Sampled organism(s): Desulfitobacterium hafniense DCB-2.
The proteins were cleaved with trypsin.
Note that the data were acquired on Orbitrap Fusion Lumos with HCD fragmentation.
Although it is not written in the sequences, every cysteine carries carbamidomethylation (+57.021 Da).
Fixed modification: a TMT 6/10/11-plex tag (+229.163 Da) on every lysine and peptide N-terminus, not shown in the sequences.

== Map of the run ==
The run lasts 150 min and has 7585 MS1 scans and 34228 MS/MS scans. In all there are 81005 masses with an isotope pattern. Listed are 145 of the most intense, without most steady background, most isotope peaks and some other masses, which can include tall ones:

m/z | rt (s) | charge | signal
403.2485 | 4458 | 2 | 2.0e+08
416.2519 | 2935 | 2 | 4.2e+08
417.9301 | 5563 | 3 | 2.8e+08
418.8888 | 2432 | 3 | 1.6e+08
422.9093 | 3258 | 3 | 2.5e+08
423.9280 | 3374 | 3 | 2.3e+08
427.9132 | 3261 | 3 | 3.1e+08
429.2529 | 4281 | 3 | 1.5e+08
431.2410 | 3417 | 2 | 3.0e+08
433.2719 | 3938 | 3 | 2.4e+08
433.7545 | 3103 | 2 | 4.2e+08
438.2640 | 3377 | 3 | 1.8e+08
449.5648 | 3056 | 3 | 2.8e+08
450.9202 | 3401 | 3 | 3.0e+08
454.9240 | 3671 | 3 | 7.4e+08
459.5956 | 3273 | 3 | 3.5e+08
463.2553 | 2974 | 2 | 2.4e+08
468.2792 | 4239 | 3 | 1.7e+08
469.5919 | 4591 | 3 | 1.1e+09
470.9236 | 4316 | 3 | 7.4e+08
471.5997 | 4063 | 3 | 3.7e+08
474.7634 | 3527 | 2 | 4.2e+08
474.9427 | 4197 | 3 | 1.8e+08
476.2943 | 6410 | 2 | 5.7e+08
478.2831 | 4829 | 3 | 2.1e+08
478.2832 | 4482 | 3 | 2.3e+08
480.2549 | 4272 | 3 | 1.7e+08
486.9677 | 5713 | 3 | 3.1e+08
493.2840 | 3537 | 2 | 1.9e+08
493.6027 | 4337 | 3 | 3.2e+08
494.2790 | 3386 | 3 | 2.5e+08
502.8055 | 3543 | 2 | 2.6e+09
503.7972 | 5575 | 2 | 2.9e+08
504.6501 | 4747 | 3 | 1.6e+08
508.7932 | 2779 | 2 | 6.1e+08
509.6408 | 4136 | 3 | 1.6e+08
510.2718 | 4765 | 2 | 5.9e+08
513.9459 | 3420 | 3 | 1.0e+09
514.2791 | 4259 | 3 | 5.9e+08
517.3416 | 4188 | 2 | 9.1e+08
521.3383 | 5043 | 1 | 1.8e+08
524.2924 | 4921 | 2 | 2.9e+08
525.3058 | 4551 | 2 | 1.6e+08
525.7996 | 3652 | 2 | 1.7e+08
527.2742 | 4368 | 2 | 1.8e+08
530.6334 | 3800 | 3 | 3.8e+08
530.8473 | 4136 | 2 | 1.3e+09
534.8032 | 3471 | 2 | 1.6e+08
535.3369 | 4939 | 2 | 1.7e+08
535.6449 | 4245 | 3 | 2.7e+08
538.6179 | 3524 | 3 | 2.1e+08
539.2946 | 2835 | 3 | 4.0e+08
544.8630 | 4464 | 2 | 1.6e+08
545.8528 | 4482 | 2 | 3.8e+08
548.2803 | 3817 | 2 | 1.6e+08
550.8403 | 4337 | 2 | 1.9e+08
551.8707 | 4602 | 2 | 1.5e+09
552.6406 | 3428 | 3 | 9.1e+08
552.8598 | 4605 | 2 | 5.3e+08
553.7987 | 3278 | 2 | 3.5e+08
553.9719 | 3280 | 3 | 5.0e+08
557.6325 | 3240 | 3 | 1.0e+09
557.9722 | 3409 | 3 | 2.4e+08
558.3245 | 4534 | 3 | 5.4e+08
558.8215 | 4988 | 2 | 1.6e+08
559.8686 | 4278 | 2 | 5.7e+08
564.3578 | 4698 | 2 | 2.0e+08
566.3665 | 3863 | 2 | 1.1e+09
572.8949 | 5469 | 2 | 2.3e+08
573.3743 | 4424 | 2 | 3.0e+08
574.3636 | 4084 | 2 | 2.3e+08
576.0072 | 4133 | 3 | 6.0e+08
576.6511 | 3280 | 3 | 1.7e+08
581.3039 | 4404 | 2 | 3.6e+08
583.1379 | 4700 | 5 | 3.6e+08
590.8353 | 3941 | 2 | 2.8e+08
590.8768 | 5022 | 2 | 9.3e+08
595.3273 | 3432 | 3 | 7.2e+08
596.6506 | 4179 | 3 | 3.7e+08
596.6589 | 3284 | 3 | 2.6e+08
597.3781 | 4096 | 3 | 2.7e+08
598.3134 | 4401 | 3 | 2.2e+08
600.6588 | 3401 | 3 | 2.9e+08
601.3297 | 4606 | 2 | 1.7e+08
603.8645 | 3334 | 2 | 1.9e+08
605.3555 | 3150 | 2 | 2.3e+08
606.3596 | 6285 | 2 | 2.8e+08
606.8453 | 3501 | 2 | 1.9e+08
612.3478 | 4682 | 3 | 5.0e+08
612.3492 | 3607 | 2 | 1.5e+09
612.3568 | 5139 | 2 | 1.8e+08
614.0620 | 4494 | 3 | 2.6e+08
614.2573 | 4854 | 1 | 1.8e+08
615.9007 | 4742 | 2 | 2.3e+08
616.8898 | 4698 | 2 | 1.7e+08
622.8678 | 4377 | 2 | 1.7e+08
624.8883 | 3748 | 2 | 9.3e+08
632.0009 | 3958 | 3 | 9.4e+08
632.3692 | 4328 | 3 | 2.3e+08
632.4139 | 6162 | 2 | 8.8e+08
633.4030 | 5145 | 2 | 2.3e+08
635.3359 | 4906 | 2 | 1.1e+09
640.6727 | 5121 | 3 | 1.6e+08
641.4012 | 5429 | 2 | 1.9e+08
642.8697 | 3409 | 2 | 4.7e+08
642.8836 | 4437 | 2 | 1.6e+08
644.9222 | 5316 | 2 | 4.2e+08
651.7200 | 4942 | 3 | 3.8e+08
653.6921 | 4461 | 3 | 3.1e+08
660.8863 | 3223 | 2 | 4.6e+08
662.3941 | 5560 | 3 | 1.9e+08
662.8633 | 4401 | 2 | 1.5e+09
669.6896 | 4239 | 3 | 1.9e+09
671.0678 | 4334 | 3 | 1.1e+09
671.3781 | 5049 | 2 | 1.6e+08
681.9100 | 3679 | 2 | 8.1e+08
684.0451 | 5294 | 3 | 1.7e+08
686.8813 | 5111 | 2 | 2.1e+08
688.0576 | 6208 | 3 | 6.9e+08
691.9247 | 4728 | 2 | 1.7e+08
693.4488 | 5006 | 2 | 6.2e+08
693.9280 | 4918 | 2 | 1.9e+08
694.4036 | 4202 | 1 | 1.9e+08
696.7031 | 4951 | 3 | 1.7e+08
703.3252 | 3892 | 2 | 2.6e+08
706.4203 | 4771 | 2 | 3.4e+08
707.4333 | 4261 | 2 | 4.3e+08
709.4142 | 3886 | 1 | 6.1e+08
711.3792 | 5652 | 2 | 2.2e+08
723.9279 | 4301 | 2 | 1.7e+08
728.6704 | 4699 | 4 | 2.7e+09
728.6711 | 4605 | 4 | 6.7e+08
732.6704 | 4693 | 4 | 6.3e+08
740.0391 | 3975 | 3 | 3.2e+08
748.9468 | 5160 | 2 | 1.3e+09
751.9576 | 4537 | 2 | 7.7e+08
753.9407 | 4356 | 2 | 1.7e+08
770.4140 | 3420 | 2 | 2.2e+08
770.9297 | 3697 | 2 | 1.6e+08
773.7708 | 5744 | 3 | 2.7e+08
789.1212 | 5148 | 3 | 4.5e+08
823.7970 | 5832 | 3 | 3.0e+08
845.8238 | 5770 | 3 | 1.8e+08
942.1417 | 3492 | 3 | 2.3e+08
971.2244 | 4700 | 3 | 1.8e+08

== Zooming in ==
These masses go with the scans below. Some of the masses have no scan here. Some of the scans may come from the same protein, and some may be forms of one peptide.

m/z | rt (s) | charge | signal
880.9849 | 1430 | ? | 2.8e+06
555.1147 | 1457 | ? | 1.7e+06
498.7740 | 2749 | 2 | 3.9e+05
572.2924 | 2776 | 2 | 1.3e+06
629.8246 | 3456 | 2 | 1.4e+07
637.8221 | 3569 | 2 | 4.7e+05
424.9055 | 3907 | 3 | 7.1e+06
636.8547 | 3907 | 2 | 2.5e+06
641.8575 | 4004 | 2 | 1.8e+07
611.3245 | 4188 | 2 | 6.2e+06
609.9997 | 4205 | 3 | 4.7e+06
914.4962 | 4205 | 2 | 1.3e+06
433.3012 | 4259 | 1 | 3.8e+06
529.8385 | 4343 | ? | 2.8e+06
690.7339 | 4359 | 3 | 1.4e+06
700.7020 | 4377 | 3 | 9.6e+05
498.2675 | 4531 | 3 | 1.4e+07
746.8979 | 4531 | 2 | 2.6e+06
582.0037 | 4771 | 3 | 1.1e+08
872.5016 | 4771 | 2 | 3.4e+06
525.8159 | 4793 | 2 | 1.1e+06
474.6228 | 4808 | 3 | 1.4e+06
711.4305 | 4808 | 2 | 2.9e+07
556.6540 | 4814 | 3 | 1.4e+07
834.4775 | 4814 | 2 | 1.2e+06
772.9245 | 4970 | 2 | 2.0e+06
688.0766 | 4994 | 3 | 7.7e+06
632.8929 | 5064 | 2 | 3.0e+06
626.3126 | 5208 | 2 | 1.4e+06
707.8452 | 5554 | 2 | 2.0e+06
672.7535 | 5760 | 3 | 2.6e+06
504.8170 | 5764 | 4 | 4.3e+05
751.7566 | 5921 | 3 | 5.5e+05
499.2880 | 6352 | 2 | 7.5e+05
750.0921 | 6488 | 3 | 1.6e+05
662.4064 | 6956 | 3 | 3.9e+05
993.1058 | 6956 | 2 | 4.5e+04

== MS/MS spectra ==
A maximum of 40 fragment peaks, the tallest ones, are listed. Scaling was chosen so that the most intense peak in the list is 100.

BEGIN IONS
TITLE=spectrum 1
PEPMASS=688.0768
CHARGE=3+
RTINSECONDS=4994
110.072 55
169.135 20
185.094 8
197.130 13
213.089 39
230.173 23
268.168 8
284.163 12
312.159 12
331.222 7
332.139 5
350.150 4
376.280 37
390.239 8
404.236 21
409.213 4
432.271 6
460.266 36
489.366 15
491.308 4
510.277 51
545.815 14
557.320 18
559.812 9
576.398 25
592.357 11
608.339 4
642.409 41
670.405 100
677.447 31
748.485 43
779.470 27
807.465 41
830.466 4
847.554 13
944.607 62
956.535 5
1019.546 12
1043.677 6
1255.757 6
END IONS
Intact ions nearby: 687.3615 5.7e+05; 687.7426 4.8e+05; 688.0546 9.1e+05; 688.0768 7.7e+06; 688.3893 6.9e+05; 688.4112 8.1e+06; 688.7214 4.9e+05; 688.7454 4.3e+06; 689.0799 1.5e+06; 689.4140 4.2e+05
Likeliest peptide: TEPLHPDVPVATSIK 99%
From: Arylsulfotransferase (Dhaf_3734, B8FRJ0)
Fragment annotation: imm. H 110.072, int VP-CO 169.135, int PD-CO 185.094, int VP 197.130, int PD 213.089, cleaved tag 230.173, int PVA 268.168, int PDV 312.159, b1 331.222, int HPD 350.150, y1 376.280, b5²⁺ 404.236, int PDVP 409.213, a2 432.271, b2 460.266, y2 489.366, b7²⁺ 510.277, b3 557.320, b8²⁺ 559.812, y3 576.398, b9²⁺ 608.339, a4 642.409, b4 670.405, y4 677.447, y5 748.485, a5 779.470, b5 807.465, y6 847.554, y7 944.607, b7 1019.546, y8 1043.677, y10 1255.757

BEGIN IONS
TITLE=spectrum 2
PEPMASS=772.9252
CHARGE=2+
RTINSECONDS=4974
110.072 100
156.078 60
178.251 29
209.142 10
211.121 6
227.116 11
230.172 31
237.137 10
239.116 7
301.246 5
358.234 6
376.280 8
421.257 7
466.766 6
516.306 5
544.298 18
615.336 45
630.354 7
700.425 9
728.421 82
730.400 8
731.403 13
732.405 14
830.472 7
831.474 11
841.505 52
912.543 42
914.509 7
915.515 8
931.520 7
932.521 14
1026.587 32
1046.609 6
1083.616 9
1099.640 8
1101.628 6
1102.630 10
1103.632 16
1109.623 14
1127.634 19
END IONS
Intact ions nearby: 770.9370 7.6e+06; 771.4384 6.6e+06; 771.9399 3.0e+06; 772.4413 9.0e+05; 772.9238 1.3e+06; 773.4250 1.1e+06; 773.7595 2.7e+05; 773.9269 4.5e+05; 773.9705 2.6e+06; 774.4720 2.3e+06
Likeliest peptide: QGEALLANTHVY 99%
From: Rubredoxin-type Fe(Cys)4 protein (Dhaf_2234, B8FSQ6)
Fragment annotation: imm. H 110.072, int HV-CO 209.142, int TH-CO 211.121, cleaved tag 230.172, int HV 237.137, int TH 239.116, b1 358.234, a3 516.306, b3 544.298, b4 615.336, a5 700.425, b5 728.421, b6 841.505, b7 912.543, b8 1026.587, a9 1099.640, b9-H2O 1109.623, b9 1127.634

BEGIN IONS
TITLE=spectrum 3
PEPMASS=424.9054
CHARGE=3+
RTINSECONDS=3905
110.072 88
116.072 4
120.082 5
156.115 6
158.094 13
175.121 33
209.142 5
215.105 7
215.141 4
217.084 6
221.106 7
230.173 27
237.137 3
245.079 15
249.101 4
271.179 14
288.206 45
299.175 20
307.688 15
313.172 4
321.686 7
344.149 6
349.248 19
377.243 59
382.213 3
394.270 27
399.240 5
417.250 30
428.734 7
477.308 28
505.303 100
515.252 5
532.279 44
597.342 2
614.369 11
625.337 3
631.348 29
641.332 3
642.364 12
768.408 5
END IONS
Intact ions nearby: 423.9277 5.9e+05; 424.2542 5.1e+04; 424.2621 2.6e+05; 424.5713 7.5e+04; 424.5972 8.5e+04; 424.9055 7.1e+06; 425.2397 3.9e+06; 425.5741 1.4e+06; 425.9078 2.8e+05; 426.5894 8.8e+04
Likeliest peptide: FQHVDELR 99%
From: UDP-N-acetylglucosamine 1-carboxyvinyltransferase (murA, B8FT54)
Fragment annotation: imm. H 110.072, imm. F 120.082, y1-NH3 158.094, y1 175.121, int HV-CO 209.142, int VD 215.105, int DE-CO 217.084, cleaved tag 230.173, int HV 237.137, int DE 245.079, y2-NH3 271.179, y2 288.206, b3-NH3²⁺ 313.172, b3²⁺ 321.686, int VDE 344.149, a1 349.248, b1 377.243, y3-H2O 399.240, y3 417.250, b5²⁺ 428.734, a2 477.308, b2 505.303, y4-NH3 515.252, y4 532.279, a3 614.369, b3-NH3 625.337, y5 631.348, b3 642.364, y6 768.408

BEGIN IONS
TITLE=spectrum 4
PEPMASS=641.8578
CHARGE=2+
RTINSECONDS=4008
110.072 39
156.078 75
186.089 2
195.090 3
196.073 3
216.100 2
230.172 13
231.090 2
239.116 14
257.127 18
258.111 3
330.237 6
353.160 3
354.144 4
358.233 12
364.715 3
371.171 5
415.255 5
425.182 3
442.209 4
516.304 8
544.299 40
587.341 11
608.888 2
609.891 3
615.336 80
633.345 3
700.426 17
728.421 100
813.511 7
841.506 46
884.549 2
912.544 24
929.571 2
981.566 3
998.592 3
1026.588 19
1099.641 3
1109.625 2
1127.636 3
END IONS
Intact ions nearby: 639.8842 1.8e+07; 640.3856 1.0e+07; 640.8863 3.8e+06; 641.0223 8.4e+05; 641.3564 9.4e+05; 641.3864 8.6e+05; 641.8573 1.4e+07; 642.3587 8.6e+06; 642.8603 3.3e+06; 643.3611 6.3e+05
Against scan 2, the neutral mass is about 262.13 Da lighter. Recurring here: that scan's b1, b3, b4, b5, b6, b7, b8 and b9.
Likeliest peptide: QGEALLANTH 99%
From: Rubredoxin-type Fe(Cys)4 protein (Dhaf_2234, B8FSQ6)
Fragment annotation: imm. H 110.072, y1 156.078, int AN 186.089, int NT 216.100, cleaved tag 230.172, y2-H2O 239.116, y2 257.127, int GEA 258.111, a1 330.237, y3-H2O 353.160, y3-NH3 354.144, b1 358.233, y3 371.171, b2 415.255, y4-NH3 425.182, y4 442.209, a3 516.304, b3 544.299, a4 587.341, b4 615.336, parent-NH3²⁺ 633.345, a5 700.426, b5 728.421, a6 813.511, b6 841.506, a7 884.549, b7 912.544, a8 998.592, b8 1026.588, a9 1099.641, b9-H2O 1109.625, b9 1127.636

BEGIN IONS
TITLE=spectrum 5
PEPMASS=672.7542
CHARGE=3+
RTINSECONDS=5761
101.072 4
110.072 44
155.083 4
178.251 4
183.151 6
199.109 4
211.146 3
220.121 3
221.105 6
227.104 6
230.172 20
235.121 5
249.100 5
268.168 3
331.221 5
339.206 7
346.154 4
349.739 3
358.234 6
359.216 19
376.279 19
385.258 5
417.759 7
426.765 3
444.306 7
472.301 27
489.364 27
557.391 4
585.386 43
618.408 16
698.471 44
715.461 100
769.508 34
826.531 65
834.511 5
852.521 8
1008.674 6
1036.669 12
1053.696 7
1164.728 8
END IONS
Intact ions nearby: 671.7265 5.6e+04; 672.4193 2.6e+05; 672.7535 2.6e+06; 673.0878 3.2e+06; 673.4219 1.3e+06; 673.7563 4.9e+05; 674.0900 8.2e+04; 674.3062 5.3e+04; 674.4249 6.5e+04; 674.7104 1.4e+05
Likeliest peptide: EIILAGPLQHPELK 99%
From: Spermatogenesis-associated protein 20-like TRX domain-containing protein (Dhaf_3335, B8G2K3)
Fragment annotation: imm. Q 101.072, imm. H 110.072, int GP 155.083, int PL-CO 183.151, int PE-CO 199.109, int PL 211.146, int PE 227.104, cleaved tag 230.172, int HP 235.121, int GPL 268.168, a1 331.221, int PLQ 339.206, y4²⁺ 358.234, b1 359.216, y1 376.279, y5-H2O²⁺ 417.759, y5²⁺ 426.765, a2 444.306, b2 472.301, y2 489.364, a3 557.391, b3 585.386, y3 618.408, b4 698.471, y4 715.461, b5 769.508, b6 826.531, y5-H2O 834.511, y5 852.521, a8 1008.674, b8 1036.669, b9 1164.728

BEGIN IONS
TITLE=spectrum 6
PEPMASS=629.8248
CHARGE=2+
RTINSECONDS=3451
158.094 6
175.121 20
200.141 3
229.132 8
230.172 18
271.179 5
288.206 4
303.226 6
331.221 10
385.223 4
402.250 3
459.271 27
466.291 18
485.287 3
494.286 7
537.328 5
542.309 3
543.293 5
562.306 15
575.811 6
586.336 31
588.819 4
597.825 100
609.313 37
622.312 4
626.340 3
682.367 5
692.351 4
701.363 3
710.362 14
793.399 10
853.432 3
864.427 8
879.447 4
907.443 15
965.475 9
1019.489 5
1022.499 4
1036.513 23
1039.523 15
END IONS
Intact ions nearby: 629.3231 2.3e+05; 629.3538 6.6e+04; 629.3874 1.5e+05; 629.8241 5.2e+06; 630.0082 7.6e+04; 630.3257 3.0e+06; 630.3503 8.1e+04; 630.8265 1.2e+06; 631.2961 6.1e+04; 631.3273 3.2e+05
Likeliest peptide: TYDTM[Oxidation]NLR 99%
From: Elongation factor G (Dhaf_2972, B8FYS2)
Fragment annotation: y1-NH3 158.094, y1 175.121, cleaved tag 230.172, y2-NH3 271.179, y2 288.206, a1 303.226, b1 331.221, y3-NH3 385.223, y3 402.250, a2 466.291, y4-CH4SO 485.287, b2 494.286, y5-CH4SO 586.336, parent-CH4SO²⁺ 597.825, b3 609.313, a4 682.367, b4-H2O 692.351, y6-CH4SO 701.363, b4 710.362, b5-CH4SO 793.399, y7-CH4SO 864.427, b6-CH4SO 907.443

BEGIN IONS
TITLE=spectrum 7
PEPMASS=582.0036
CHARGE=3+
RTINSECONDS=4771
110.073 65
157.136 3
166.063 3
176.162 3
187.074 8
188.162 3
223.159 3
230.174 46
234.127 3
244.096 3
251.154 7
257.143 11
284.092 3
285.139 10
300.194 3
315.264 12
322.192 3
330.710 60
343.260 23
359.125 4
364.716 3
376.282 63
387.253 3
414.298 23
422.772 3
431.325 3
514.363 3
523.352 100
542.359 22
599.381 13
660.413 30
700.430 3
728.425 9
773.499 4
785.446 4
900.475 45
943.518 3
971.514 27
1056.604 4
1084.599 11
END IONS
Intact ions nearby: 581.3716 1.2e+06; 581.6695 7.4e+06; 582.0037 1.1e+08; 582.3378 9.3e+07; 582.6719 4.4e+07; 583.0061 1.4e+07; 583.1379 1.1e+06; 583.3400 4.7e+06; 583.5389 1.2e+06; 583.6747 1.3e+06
Likeliest peptide: IAQGEGDALHFK 99%
From: Amino acid permease-associated region (Dhaf_1325, B8G263)
Fragment annotation: imm. H 110.073, int GE 187.074, int LH-CO 223.159, cleaved tag 230.174, int GEG 244.096, int LH 251.154, int HF-CO 257.143, int HF 285.139, a1 315.264, int ALH 322.192, y3²⁺ 330.710, b1 343.260, int GEGD 359.125, y1 376.282, y4²⁺ 387.253, b2 414.298, y5²⁺ 422.772, a3 514.363, y2 523.352, b3 542.359, b4 599.381, y3 660.413, a5 700.430, b5 728.425, y4 773.499, b6 785.446, b7 900.475, a8 943.518, b8 971.514, a9 1056.604, b9 1084.599

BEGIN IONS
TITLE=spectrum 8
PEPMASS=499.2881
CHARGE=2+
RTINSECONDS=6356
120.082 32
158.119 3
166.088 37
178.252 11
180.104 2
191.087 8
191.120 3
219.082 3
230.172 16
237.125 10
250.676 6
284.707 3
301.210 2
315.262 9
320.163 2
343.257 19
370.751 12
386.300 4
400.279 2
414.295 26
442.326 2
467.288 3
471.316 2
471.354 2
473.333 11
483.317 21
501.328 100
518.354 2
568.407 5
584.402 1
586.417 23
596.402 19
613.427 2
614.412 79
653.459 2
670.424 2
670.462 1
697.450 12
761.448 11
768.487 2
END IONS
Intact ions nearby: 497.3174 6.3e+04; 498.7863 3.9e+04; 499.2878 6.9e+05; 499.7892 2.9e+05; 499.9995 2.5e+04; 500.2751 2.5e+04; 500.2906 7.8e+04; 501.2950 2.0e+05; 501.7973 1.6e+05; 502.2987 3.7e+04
Likeliest peptide: LASIM[Oxidation]AF 99%
From: Elongation factor G (Dhaf_2972, B8FYS2)
Fragment annotation: imm. F 120.082, y1 166.088, int M[Oxidation]A-CO 191.087, int M[Oxidation]A 219.082, cleaved tag 230.172, y2 237.125, a1 315.262, y3-CH4SO 320.163, b1 343.257, a2 386.300, b2 414.295, parent-CH4SO²⁺ 467.288, a3 473.333, b3-H2O 483.317, b3 501.328, a4 586.417, b4-H2O 596.402, b4 614.412, b5-CH4SO 697.450, b5 761.448, b6-CH4SO 768.487

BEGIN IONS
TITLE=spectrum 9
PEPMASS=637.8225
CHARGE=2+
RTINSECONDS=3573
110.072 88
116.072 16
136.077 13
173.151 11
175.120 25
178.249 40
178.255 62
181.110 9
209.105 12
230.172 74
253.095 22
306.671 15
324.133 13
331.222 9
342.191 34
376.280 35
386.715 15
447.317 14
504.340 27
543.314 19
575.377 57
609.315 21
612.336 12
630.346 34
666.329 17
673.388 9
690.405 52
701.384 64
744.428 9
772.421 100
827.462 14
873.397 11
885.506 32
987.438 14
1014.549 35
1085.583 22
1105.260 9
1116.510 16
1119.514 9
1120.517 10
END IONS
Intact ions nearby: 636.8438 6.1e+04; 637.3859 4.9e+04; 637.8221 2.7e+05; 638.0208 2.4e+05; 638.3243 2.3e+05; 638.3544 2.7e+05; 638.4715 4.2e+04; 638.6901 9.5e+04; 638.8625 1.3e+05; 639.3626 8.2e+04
Likeliest peptide: TYDTM[Dioxidation]NLR 40%
From: Elongation factor G (Dhaf_2972, B8FYS2), if the peptide is right
Fragment annotation: imm. Y 136.077, y1 175.120, cleaved tag 230.172, b1 331.222, b3 609.315, y5 666.329, b5 873.397, b6 987.438

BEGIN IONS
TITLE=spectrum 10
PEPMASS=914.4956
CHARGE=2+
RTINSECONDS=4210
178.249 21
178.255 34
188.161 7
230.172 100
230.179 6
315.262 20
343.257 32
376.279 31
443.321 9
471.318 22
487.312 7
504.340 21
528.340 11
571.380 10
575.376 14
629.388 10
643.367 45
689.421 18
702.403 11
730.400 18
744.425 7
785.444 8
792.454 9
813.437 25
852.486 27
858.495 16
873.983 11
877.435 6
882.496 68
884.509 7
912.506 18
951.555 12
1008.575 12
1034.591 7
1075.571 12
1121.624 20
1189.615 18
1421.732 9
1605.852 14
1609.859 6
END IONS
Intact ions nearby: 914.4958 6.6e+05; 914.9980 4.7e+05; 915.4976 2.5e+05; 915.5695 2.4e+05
Likeliest peptide: LQGDSM[Oxidation]VYNAQK 99%
From: Elongation factor G (Dhaf_2972, B8FYS2)
Fragment annotation: cleaved tag 230.172, a1 315.262, b1 343.257, y1 376.279, a2 443.321, b2 471.318, y2-NH3 487.312, y2 504.340, b3 528.340, y3 575.376, b4 643.367, y4 689.421, a5 702.403, b5 730.400, b6-CH4SO 813.437, y5 852.486, b6 877.435, parent-CH4SO²⁺ 882.496, b7-CH4SO 912.506, y6 951.555, y7-CH4SO 1034.591, b8-CH4SO 1075.571, y8-CH4SO 1121.624, b9-CH4SO 1189.615, y11-CH4SO 1421.732

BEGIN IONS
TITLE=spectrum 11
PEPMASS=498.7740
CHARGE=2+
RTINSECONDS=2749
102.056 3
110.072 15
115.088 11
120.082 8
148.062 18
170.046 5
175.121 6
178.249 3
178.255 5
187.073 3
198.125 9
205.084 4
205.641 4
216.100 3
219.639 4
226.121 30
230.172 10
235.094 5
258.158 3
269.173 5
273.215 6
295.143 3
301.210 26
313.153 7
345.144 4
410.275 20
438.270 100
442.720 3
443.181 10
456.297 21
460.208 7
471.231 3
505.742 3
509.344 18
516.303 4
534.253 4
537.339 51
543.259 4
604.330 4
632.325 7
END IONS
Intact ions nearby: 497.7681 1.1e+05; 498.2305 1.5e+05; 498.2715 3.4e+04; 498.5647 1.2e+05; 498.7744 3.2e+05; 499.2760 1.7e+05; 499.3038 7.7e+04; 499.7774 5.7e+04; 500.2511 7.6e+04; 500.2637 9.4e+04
Likeliest peptide: AHVPQSE 95%
From: Elongation factor G (Dhaf_2972, B8FYS2)
Fragment annotation: imm. E 102.056, imm. H 110.072, y1 148.062, int PQ-CO 198.125, int QS 216.100, int PQ 226.121, cleaved tag 230.172, y2 235.094, a1 273.215, int PQS-H2O 295.143, b1 301.210, int PQS 313.153, y3-H2O 345.144, a2 410.275, b2 438.270, y4-NH3 443.181, y4 460.208, a3 509.344, b3 537.339

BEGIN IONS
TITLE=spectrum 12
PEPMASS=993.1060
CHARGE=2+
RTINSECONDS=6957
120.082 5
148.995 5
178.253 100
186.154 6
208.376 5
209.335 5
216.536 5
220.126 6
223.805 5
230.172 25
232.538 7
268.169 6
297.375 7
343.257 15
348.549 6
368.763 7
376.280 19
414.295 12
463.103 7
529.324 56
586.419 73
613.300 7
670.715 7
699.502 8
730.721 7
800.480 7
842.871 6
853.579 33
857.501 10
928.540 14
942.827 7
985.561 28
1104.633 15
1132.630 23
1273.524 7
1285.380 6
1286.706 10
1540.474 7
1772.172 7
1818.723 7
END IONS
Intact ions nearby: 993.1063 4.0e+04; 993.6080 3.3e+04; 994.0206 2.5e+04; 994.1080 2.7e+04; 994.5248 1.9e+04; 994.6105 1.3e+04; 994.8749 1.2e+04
Likeliest peptide: LADIGTGAGFPGIPLK 99%
From: Ribosomal RNA small subunit methyltransferase G (rsmG, Q24MA0)
Fragment annotation: imm. F 120.082, cleaved tag 230.172, int PGI 268.169, b1 343.257, y1 376.280, b2 414.295, b3 529.324, y3 586.419, y4 699.502, b6 800.480, y6 853.579, b7 857.501, b8 928.540, b9 985.561, a10 1104.633, b10 1132.630, b12 1286.706

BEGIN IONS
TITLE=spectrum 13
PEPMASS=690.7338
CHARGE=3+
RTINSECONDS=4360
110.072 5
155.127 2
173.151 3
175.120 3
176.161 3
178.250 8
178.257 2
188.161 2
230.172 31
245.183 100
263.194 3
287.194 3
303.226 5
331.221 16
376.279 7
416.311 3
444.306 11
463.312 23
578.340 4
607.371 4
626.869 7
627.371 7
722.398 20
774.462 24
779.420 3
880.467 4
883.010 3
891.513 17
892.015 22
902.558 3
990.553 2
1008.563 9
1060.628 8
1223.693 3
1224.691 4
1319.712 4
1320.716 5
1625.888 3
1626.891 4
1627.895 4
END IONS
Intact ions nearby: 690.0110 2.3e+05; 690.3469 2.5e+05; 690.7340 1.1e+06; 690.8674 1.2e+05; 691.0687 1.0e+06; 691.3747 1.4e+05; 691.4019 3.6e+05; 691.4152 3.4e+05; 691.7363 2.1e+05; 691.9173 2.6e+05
Likeliest peptide: no peptide assigned

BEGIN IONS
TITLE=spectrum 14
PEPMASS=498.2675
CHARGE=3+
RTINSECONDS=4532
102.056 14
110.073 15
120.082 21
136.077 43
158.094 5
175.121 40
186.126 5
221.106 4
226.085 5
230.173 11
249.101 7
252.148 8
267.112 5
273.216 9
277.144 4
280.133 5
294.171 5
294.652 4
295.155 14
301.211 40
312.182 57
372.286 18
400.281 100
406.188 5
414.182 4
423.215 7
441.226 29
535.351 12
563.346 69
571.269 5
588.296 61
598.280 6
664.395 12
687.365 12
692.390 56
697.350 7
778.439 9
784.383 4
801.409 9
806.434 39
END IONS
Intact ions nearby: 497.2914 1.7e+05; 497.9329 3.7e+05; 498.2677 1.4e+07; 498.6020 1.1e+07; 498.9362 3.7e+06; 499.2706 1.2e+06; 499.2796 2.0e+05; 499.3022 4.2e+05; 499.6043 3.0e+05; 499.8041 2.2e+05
Likeliest peptide: AVYENVFEHR 99%
From: 5'-nucleotidase SurE (surE, B8FYS8)
Fragment annotation: imm. E 102.056, imm. H 110.073, imm. F 120.082, imm. Y 136.077, y1-NH3 158.094, y1 175.121, cleaved tag 230.173, int EH-H2O 249.101, int EH 267.112, a1 273.216, y2-H2O 294.171, y4²⁺ 294.652, y2-NH3 295.155, b1 301.211, y2 312.182, a2 372.286, b2 400.281, int FEH 414.182, y3-H2O 423.215, y3 441.226, a3 535.351, b3 563.346, y4-NH3 571.269, y4 588.296, a4 664.395, y5 687.365, b4 692.390, a5 778.439, y6-NH3 784.383, y6 801.409, b5 806.434

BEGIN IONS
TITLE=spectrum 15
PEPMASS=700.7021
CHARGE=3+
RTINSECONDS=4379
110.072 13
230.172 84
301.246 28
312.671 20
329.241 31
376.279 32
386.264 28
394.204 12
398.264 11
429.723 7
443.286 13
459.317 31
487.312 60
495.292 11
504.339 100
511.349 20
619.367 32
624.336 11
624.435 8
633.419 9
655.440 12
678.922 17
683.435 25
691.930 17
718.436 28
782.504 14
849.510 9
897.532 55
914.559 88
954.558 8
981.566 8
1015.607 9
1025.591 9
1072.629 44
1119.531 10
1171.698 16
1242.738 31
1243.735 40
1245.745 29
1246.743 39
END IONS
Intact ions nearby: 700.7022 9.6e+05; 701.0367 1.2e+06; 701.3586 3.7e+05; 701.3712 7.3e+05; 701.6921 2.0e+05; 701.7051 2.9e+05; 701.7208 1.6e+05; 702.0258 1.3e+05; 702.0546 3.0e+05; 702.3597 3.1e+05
Likeliest peptide: PAIINGGEPGEHPYTYR 60%
From: Carboxynorspermidine decarboxylase (Dhaf_1556, B8FP81), if the peptide is right
Fragment annotation: imm. H 110.072, cleaved tag 230.172, b2 398.264, b3 511.349, b4 624.435, b8 981.566, y9 1119.531

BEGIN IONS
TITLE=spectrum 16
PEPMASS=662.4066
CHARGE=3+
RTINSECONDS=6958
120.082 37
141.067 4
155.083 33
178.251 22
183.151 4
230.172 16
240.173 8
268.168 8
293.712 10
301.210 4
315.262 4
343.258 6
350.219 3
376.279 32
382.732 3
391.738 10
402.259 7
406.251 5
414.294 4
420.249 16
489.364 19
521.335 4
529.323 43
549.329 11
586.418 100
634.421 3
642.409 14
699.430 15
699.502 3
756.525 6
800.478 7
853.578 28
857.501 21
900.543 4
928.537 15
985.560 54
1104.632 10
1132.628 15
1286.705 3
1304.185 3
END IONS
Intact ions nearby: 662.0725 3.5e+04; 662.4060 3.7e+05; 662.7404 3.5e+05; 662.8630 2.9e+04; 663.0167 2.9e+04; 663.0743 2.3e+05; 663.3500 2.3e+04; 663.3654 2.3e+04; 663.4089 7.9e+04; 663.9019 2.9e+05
Same neutral mass as scan 12, in a different charge state and at about the same time. Shared peaks include scan 12's b8, b9, b10, b12, y1, y3, y4 and y6.
Likeliest peptide: LADIGTGAGFPGIPLK 99%
From: Ribosomal RNA small subunit methyltransferase G (rsmG, Q24MA0)
Fragment annotation: imm. F 120.082, int PG 155.083, cleaved tag 230.172, int PGI 268.168, y3²⁺ 293.712, a1 315.262, b1 343.258, y1 376.279, b2 414.294, y2 489.364, b3 529.323, y3 586.418, b4 642.409, b5 699.430, y4 699.502, y5 756.525, b6 800.478, y6 853.578, b7 857.501, a8 900.543, b8 928.537, b9 985.560, a10 1104.632, b10 1132.628, b12 1286.705

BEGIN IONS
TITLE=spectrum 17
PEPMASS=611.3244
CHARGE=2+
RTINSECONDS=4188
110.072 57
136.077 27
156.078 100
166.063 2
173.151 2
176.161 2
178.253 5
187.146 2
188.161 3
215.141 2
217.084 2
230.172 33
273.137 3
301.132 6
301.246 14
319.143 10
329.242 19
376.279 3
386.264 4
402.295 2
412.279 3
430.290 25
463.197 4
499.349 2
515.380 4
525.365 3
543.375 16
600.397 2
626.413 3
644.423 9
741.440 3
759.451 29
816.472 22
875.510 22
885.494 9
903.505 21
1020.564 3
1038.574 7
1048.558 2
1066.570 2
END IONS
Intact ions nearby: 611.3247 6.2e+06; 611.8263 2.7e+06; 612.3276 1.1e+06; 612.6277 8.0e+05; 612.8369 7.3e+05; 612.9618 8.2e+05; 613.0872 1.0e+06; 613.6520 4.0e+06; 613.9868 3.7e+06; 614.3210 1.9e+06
Likeliest peptide: VTLTDGSYH 99%
From: Elongation factor G (Dhaf_2972, B8FYS2)
Fragment annotation: imm. H 110.072, imm. Y 136.077, y1 156.078, int TL-CO 187.146, int TL 215.141, int TD 217.084, cleaved tag 230.172, y2-H2O 301.132, a1 301.246, y2 319.143, b1 329.242, a2 402.295, b2-H2O 412.279, b2 430.290, y4 463.197, a3 515.380, b3-H2O 525.365, b3 543.375, b4-H2O 626.413, b4 644.423, b5-H2O 741.440, b5 759.451, b6 816.472, a7 875.510, b7-H2O 885.494, b7 903.505, a8 1038.574, b8-H2O 1048.558, b8 1066.570

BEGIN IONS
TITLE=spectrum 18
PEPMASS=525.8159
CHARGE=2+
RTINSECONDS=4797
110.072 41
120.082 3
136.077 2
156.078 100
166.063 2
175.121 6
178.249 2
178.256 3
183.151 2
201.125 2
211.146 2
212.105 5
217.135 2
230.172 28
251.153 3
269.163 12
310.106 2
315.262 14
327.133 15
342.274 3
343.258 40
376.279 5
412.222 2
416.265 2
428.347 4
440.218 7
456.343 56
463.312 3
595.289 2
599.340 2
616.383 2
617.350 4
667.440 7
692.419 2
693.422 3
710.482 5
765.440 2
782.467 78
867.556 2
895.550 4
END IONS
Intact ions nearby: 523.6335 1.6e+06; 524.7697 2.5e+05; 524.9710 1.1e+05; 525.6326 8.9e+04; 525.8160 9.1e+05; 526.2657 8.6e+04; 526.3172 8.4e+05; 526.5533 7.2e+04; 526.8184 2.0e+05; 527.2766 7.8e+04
Likeliest peptide: ILPNDIH 95%
From: Spermidine/putrescine import ATP-binding protein PotA (potA, Q24XJ2)
Fragment annotation: imm. H 110.072, y1 156.078, int LP-CO 183.151, int LP 211.146, int PN 212.105, cleaved tag 230.172, y2-H2O 251.153, y2 269.163, a1 315.262, int PND 327.133, b1 343.258, a2 428.347, int LPND 440.218, b2 456.343, y5 595.289, b4 667.440, b5-NH3 765.440, b5 782.467, a6 867.556, b6 895.550

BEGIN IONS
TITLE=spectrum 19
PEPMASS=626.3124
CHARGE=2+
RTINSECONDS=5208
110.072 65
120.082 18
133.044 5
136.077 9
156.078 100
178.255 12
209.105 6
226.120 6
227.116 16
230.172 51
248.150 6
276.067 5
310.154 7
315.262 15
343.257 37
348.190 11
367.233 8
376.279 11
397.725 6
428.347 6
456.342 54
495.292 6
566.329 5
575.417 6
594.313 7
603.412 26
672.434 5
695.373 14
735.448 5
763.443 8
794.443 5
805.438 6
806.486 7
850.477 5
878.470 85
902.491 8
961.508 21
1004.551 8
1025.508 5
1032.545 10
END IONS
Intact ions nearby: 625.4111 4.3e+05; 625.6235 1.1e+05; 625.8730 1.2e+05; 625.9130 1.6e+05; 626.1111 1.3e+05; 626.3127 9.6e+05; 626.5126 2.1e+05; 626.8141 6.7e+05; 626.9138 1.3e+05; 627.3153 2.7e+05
Likeliest peptide: LIFCDM[Oxidation]AH 99%
From: Carboxynorspermidine decarboxylase (Dhaf_1556, B8FP81)
Fragment annotation: imm. H 110.072, imm. F 120.082, imm. C(cam) 133.044, y1 156.078, y2-H2O 209.105, y2 227.116, cleaved tag 230.172, int CD 276.067, y3-CH4SO 310.154, a1 315.262, b1 343.257, a2 428.347, b2 456.342, a3 575.417, parent-CH4SO²⁺ 594.313, b3 603.412, a4 735.448, b4 763.443, a5 850.477, b5 878.470, b6-CH4SO 961.508, b6 1025.508, b7-CH4SO 1032.545

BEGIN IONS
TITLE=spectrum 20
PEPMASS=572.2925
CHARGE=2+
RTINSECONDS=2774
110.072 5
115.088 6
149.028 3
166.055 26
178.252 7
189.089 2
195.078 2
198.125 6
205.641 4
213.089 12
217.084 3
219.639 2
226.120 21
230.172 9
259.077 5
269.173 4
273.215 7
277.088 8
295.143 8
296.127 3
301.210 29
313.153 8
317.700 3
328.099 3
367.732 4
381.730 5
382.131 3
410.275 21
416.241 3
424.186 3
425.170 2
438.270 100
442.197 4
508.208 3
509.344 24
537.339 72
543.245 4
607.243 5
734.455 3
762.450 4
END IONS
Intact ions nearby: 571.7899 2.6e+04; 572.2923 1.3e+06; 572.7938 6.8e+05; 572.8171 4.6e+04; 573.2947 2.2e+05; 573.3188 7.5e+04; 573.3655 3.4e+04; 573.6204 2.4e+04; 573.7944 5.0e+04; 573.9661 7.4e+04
Relative to scan 11, the neutral mass is about 147.04 Da heavier. Recurring here: that scan's b1, b2 and b3. Shifted by that mass: that scan's y2 to 382.131 (y3 here), y4 to 607.243 (y5 here).
Likeliest peptide: AHVPQSEM[Oxidation] 99%
From: Elongation factor G (Dhaf_2972, B8FYS2)
Fragment annotation: imm. H 110.072, y1 166.055, int SE-CO 189.089, int PQ-CO 198.125, int SE 217.084, int PQ 226.120, cleaved tag 230.172, a1 273.215, y2-H2O 277.088, int PQS-H2O 295.143, b1 301.210, int PQS 313.153, b4²⁺ 317.700, b5²⁺ 381.730, y3 382.131, a2 410.275, b6-H2O²⁺ 416.241, b2 438.270, int PQSE 442.197, a3 509.344, b3 537.339, y5-CH4SO 543.245, y5 607.243, a5 734.455, b5 762.450

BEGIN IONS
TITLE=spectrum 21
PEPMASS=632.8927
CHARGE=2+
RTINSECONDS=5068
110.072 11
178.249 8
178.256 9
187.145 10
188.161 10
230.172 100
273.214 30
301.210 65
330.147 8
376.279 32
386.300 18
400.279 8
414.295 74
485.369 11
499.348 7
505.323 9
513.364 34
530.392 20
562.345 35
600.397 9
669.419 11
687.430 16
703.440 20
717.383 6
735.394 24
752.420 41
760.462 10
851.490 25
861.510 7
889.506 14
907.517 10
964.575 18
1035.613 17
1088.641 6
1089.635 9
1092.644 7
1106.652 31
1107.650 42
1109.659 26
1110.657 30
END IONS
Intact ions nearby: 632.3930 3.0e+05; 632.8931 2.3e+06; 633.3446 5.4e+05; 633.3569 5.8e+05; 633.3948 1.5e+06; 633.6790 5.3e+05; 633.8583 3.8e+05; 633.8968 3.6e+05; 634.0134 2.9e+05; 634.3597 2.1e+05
Likeliest peptide: ALVW[Trp->Kynurenin]GEK 90%
From: Rubredoxin-type Fe(Cys)4 protein (Dhaf_2234, B8FSQ6)
Fragment annotation: cleaved tag 230.172, a1 273.214, b1 301.210, y1 376.279, a2 386.300, b2 414.295, a3 485.369, y2 505.323, b3 513.364, y3 562.345, b4 703.440, y4-NH3 735.394, y4 752.420, b5 760.462, y5 851.490, a6 861.510, b6 889.506, y6 964.575

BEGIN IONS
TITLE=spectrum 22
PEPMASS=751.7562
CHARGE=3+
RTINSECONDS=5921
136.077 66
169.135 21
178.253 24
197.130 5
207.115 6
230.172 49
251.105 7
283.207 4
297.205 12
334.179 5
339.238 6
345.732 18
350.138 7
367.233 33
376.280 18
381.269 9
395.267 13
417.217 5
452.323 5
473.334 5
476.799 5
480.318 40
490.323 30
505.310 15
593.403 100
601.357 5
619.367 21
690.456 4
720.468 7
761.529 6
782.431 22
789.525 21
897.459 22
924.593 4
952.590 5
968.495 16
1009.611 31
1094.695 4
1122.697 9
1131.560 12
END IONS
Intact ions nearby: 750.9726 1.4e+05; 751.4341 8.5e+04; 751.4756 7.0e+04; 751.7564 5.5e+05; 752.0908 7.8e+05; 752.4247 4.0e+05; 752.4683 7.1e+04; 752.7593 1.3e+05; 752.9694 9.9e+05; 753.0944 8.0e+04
Likeliest peptide: HILPVYGLYADYENK 99%
From: Arylsulfotransferase (Dhaf_3734, B8FRJ0)
Fragment annotation: imm. Y 136.077, int PV-CO 169.135, int PV 197.130, cleaved tag 230.172, b3²⁺ 297.205, int YGL 334.179, a1 339.238, b4²⁺ 345.732, int YAD 350.138, b1 367.233, y1 376.280, b5²⁺ 395.267, int PVYG 417.217, a2 452.323, b6²⁺ 476.799, b2 480.318, y2 490.323, b7²⁺ 505.310, b3 593.403, y3-H2O 601.357, y3 619.367, b4 690.456, a5 761.529, y4 782.431, b5 789.525, y5 897.459, a6 924.593, b6 952.590, y6 968.495, b7 1009.611, a8 1094.695, b8 1122.697, y7 1131.560

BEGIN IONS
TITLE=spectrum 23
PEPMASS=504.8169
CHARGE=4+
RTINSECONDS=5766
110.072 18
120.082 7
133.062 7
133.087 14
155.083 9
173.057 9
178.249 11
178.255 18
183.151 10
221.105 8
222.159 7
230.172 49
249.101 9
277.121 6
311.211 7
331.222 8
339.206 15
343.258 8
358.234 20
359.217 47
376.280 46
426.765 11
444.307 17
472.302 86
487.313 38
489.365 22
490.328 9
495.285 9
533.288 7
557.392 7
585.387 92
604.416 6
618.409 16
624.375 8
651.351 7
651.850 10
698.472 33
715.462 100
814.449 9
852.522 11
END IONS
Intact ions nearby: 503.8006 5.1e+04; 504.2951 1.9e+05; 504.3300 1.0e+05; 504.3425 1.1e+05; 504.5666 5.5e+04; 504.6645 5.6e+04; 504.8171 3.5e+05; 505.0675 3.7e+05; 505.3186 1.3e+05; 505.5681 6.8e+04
The same neutral mass as scan 5, in a different charge state and at about the same time. The peaks in common include that scan's b4, y1, y2, y3, y4, y4²⁺, y5 and y5²⁺.
Likeliest peptide: EIILAGPLQHPELK 99%
From: Spermatogenesis-associated protein 20-like TRX domain-containing protein (Dhaf_3335, B8G2K3)
Fragment annotation: imm. H 110.072, int GP 155.083, cleaved tag 230.172, a1 331.222, int PLQ 339.206, y4²⁺ 358.234, b1 359.217, y1 376.280, y5²⁺ 426.765, a2 444.307, b2 472.302, y2 489.365, a3 557.392, b3 585.387, y3 618.409, y9²⁺ 624.375, b4 698.472, y4 715.462, y5 852.522

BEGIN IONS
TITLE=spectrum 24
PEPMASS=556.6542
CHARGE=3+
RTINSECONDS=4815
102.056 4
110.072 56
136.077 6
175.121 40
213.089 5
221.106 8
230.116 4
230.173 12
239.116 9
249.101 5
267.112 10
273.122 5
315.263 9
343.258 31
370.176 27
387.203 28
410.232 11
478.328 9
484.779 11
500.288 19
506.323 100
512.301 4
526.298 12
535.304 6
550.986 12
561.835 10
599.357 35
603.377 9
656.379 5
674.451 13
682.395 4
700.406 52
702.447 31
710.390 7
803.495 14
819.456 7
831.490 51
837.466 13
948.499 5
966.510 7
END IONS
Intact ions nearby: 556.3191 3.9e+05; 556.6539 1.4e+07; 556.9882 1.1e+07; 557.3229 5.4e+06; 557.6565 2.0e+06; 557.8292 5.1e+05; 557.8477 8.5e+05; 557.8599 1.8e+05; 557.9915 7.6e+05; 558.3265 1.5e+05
Likeliest peptide: LYPVEHTVIPDR 99%
From: UDP-N-acetylglucosamine 1-carboxyvinyltransferase (murA, B8FT54)
Fragment annotation: imm. E 102.056, imm. H 110.072, imm. Y 136.077, y1 175.121, int PD 213.089, int HT-H2O 221.106, cleaved tag 230.173, int HT 239.116, int EH-H2O 249.101, int EH 267.112, y2-NH3 273.122, a1 315.263, b1 343.258, y3-NH3 370.176, y3 387.203, y7-H2O²⁺ 410.232, a2 478.328, b6²⁺ 484.779, y4 500.288, b2 506.323, b7-H2O²⁺ 526.298, b7²⁺ 535.304, y5 599.357, b3 603.377, a4 674.451, y6-H2O 682.395, y6 700.406, b4 702.447, a5 803.495, y7-H2O 819.456, b5 831.490, y7 837.466, y8-H2O 948.499, y8 966.510

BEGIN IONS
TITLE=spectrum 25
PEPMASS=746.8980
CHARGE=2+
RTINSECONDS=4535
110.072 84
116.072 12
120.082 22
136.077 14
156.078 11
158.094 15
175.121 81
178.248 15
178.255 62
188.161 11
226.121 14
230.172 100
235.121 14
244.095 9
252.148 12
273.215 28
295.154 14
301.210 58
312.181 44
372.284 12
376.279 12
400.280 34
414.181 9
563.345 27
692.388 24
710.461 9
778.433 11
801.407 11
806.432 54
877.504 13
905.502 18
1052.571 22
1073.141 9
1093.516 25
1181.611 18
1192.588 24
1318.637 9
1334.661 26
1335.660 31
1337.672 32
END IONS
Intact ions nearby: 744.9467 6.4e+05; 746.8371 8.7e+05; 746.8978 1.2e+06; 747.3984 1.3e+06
Same neutral mass as scan 14, in a different charge state and at about the same time. Shared peaks include scan 14's b1, b2, b3, b4, b5, y1, y2 and y6.
Likeliest peptide: AVYENVFEHR 99%
From: 5'-nucleotidase SurE (surE, B8FYS8)
Fragment annotation: imm. H 110.072, imm. F 120.082, imm. Y 136.077, y1-NH3 158.094, y1 175.121, cleaved tag 230.172, int EN 244.095, a1 273.215, y2-NH3 295.154, b1 301.210, y2 312.181, a2 372.284, b2 400.280, int FEH 414.181, b3 563.345, b4 692.388, a5 778.433, y6 801.407, b5 806.432, a6 877.504, b6 905.502, b7 1052.571, y8 1093.516, b8 1181.611, y9 1192.588

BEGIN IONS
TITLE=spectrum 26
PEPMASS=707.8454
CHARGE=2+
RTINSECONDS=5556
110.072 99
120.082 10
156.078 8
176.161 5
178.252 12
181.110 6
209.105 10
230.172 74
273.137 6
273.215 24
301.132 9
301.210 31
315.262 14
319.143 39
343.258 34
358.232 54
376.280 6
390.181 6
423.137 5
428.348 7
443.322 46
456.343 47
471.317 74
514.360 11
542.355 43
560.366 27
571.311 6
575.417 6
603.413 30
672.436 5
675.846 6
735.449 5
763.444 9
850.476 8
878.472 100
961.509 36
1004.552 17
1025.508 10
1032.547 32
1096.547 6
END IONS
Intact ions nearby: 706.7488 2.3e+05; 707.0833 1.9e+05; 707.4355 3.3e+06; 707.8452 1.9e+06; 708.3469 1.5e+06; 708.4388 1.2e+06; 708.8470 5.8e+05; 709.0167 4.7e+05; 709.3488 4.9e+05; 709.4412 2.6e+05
Compared with scan 19, the neutral mass is about 163.07 Da heavier. Recurring here: scan 19's b1, b2, b3, b4, b5 and b6. Moved by the same mass: that scan's y1 to 319.143 (y2 here), y2 to 390.181 (y3 here).
Likeliest peptide: LIFCDM[Oxidation]AHY 99%
From: Carboxynorspermidine decarboxylase (Dhaf_1556, B8FP81)
Fragment annotation: imm. H 110.072, imm. F 120.082, int AH-CO 181.110, int AH 209.105, cleaved tag 230.172, y2-H2O 301.132, a1 315.262, y2 319.143, b1 343.258, y3 390.181, int FCD 423.137, a2 428.348, b2 456.343, a3 575.417, b3 603.413, parent-CH4SO²⁺ 675.846, a4 735.449, b4 763.444, a5 850.476, b5 878.472, b6-CH4SO 961.509, b6 1025.508, b7-CH4SO 1032.547, b7 1096.547

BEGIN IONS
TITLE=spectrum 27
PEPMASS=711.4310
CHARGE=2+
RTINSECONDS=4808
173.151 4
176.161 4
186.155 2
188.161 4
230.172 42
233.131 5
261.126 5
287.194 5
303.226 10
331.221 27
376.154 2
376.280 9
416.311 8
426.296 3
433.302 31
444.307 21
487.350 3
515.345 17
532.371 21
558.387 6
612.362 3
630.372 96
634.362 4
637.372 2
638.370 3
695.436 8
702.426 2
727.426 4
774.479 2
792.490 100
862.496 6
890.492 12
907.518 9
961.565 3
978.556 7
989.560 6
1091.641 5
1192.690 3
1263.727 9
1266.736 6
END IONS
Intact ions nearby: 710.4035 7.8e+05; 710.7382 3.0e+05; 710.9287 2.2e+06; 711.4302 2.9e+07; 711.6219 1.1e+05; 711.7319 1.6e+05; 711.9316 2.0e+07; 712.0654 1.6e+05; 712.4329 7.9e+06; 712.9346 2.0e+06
Likeliest peptide: TLADPYVGK 99%
From: Elongation factor G (Dhaf_2972, B8FYS2)
Fragment annotation: cleaved tag 230.172, int PY-CO 233.131, int PY 261.126, a1 303.226, b1 331.221, int DPY 376.154, y1 376.280, a2 416.311, b2-H2O 426.296, y2 433.302, b2 444.307, a3 487.350, b3 515.345, y3 532.371, b4-H2O 612.362, b4 630.372, y4 695.436, parent-H2O²⁺ 702.426, b5 727.426, y5 792.490, a6 862.496, b6 890.492, y6 907.518, a7 961.565, y7 978.556, b7 989.560, y8 1091.641

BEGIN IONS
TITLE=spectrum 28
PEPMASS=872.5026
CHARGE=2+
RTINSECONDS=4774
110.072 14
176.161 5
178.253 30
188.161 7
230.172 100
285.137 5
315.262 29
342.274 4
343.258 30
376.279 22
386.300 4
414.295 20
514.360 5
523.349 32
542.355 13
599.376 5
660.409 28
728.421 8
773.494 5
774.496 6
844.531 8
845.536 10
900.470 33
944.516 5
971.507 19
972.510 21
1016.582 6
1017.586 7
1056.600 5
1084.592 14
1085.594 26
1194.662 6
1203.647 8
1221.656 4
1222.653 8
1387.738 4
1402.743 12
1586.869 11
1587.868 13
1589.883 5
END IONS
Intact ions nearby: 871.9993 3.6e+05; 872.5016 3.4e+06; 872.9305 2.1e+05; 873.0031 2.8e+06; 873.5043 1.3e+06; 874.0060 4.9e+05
The same neutral mass as scan 7, in a different charge state and at about the same time. Recurring here: that scan's b5, b7, b8, b9, y1, y2, y3 and y4.
Likeliest peptide: IAQGEGDALHFK 99%
From: Amino acid permease-associated region (Dhaf_1325, B8G263)
Fragment annotation: imm. H 110.072, cleaved tag 230.172, int HF 285.137, a1 315.262, b1 343.258, y1 376.279, a2 386.300, b2 414.295, a3 514.360, y2 523.349, b3 542.355, b4 599.376, y3 660.409, b5 728.421, y4 773.494, y5 844.531, b7 900.470, b8 971.507, b8 iso1 972.510, y7 1016.582, y7 iso1 1017.586, a9 1056.600, b9 1084.592, b10-H2O 1203.647, b10 1221.656

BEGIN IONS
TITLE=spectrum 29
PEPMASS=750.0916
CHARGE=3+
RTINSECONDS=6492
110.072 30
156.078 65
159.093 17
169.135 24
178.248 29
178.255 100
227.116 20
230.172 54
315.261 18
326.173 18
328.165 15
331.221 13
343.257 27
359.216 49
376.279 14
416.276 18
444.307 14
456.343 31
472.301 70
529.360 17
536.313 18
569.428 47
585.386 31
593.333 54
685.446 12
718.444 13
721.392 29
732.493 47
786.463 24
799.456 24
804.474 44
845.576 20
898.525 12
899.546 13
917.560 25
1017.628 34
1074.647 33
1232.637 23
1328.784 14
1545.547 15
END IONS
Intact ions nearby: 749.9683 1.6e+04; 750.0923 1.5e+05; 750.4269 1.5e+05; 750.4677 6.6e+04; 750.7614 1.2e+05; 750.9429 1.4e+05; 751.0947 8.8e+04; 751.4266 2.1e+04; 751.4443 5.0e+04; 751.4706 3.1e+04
Likeliest peptide: VSISTSLVPVEWQGCK 99%
From: Elongation factor G (Dhaf_2972, B8FYS2)
Fragment annotation: imm. W 159.093, cleaved tag 230.172, int PVE 326.173, y1 376.279, b2 416.276, b3 529.360, y2 536.313, y3 593.333, y4 721.392, b6-H2O 786.463, b6 804.474, b7-H2O 899.546, b7 917.560, y8 1232.637

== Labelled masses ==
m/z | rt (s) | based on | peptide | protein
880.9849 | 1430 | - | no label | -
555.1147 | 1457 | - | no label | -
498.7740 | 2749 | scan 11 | AHVPQSE | Elongation factor G (B8FYS2)
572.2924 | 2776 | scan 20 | AHVPQSEM[Oxidation] | Elongation factor G (B8FYS2)
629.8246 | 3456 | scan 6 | TYDTM[Oxidation]NLR | Elongation factor G (B8FYS2)
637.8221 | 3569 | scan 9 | TYDTM[Dioxidation]NLR (only a guess) | Elongation factor G (B8FYS2), if the peptide is right
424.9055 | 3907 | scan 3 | FQHVDELR | murA
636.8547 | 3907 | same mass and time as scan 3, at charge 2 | FQHVDELR | murA
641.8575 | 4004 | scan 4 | QGEALLANTH | Rubredoxin-type Fe(Cys)4 protein (B8FSQ6)
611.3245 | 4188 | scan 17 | VTLTDGSYH | Elongation factor G (B8FYS2)
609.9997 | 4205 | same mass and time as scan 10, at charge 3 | LQGDSM[Oxidation]VYNAQK | Elongation factor G (B8FYS2)
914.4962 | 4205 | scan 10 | LQGDSM[Oxidation]VYNAQK | Elongation factor G (B8FYS2)
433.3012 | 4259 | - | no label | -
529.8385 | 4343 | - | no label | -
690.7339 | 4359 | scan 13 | no label | -
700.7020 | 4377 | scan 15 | PAIINGGEPGEHPYTYR (uncertain) | Carboxynorspermidine decarboxylase (B8FP81), if the peptide is right
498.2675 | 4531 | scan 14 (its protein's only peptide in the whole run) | AVYENVFEHR | surE (rests on one peptide)
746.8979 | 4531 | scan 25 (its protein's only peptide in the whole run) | AVYENVFEHR | surE (rests on one peptide)
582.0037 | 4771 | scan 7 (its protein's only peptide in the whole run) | IAQGEGDALHFK | Amino acid permease-associated region (B8G263) (rests on one peptide)
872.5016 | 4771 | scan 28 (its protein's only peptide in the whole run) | IAQGEGDALHFK | Amino acid permease-associated region (B8G263) (rests on one peptide)
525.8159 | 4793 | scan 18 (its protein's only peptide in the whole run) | ILPNDIH | potA (rests on one peptide)
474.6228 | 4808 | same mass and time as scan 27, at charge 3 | TLADPYVGK | Elongation factor G (B8FYS2)
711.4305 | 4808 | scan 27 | TLADPYVGK | Elongation factor G (B8FYS2)
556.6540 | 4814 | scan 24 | LYPVEHTVIPDR | murA
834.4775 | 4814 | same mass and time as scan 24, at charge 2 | LYPVEHTVIPDR | murA
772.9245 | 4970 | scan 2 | QGEALLANTHVY | Rubredoxin-type Fe(Cys)4 protein (B8FSQ6)
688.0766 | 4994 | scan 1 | TEPLHPDVPVATSIK | Arylsulfotransferase (B8FRJ0)
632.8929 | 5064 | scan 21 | ALVW[Trp->Kynurenin]GEK | Rubredoxin-type Fe(Cys)4 protein (B8FSQ6)
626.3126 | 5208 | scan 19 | LIFCDM[Oxidation]AH | Carboxynorspermidine decarboxylase (B8FP81)
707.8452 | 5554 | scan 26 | LIFCDM[Oxidation]AHY | Carboxynorspermidine decarboxylase (B8FP81)
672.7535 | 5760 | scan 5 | EIILAGPLQHPELK | Spermatogenesis-associated protein 20-like TRX domain-containing protein (B8G2K3)
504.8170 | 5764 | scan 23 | EIILAGPLQHPELK | Spermatogenesis-associated protein 20-like TRX domain-containing protein (B8G2K3)
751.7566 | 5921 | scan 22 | HILPVYGLYADYENK | Arylsulfotransferase (B8FRJ0)
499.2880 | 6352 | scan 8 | LASIM[Oxidation]AF | Elongation factor G (B8FYS2)
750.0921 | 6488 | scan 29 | VSISTSLVPVEWQGCK | Elongation factor G (B8FYS2)
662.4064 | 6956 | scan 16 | LADIGTGAGFPGIPLK | rsmG
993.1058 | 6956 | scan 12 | LADIGTGAGFPGIPLK | rsmG

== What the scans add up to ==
- Scans 1 and 22: 2 peptides of Arylsulfotransferase (Dhaf_3734, B8FRJ0). These scans cover residues 86-100 and 117-131 of its 628 residues.
- Scans 2, 4 and 21: 3 peptides of Rubredoxin-type Fe(Cys)4 protein (Dhaf_2234, B8FSQ6). These scans cover residues 155-161 and 176-187 of its 221 residues.
- Scans 3 and 24: 2 peptides of UDP-N-acetylglucosamine 1-carboxyvinyltransferase (murA, B8FT54). These scans cover residues 223-234 and 333-340 of its 419 residues.
- Scans 6, 8, 10, 11, 17, 20, 27 and 29: 8 peptides of Elongation factor G (Dhaf_2972, B8FYS2). These scans cover residues 3-10, 60-75, 294-302, 313-324, 541-549, 560-566 and 621-628 of its 673 residues. Scan 9 may belong here too.
- Scans 19 and 26: 2 peptides of Carboxynorspermidine decarboxylase (Dhaf_1556, B8FP81). These scans cover residues 327-335 of its 376 residues. Scan 15 may belong here too.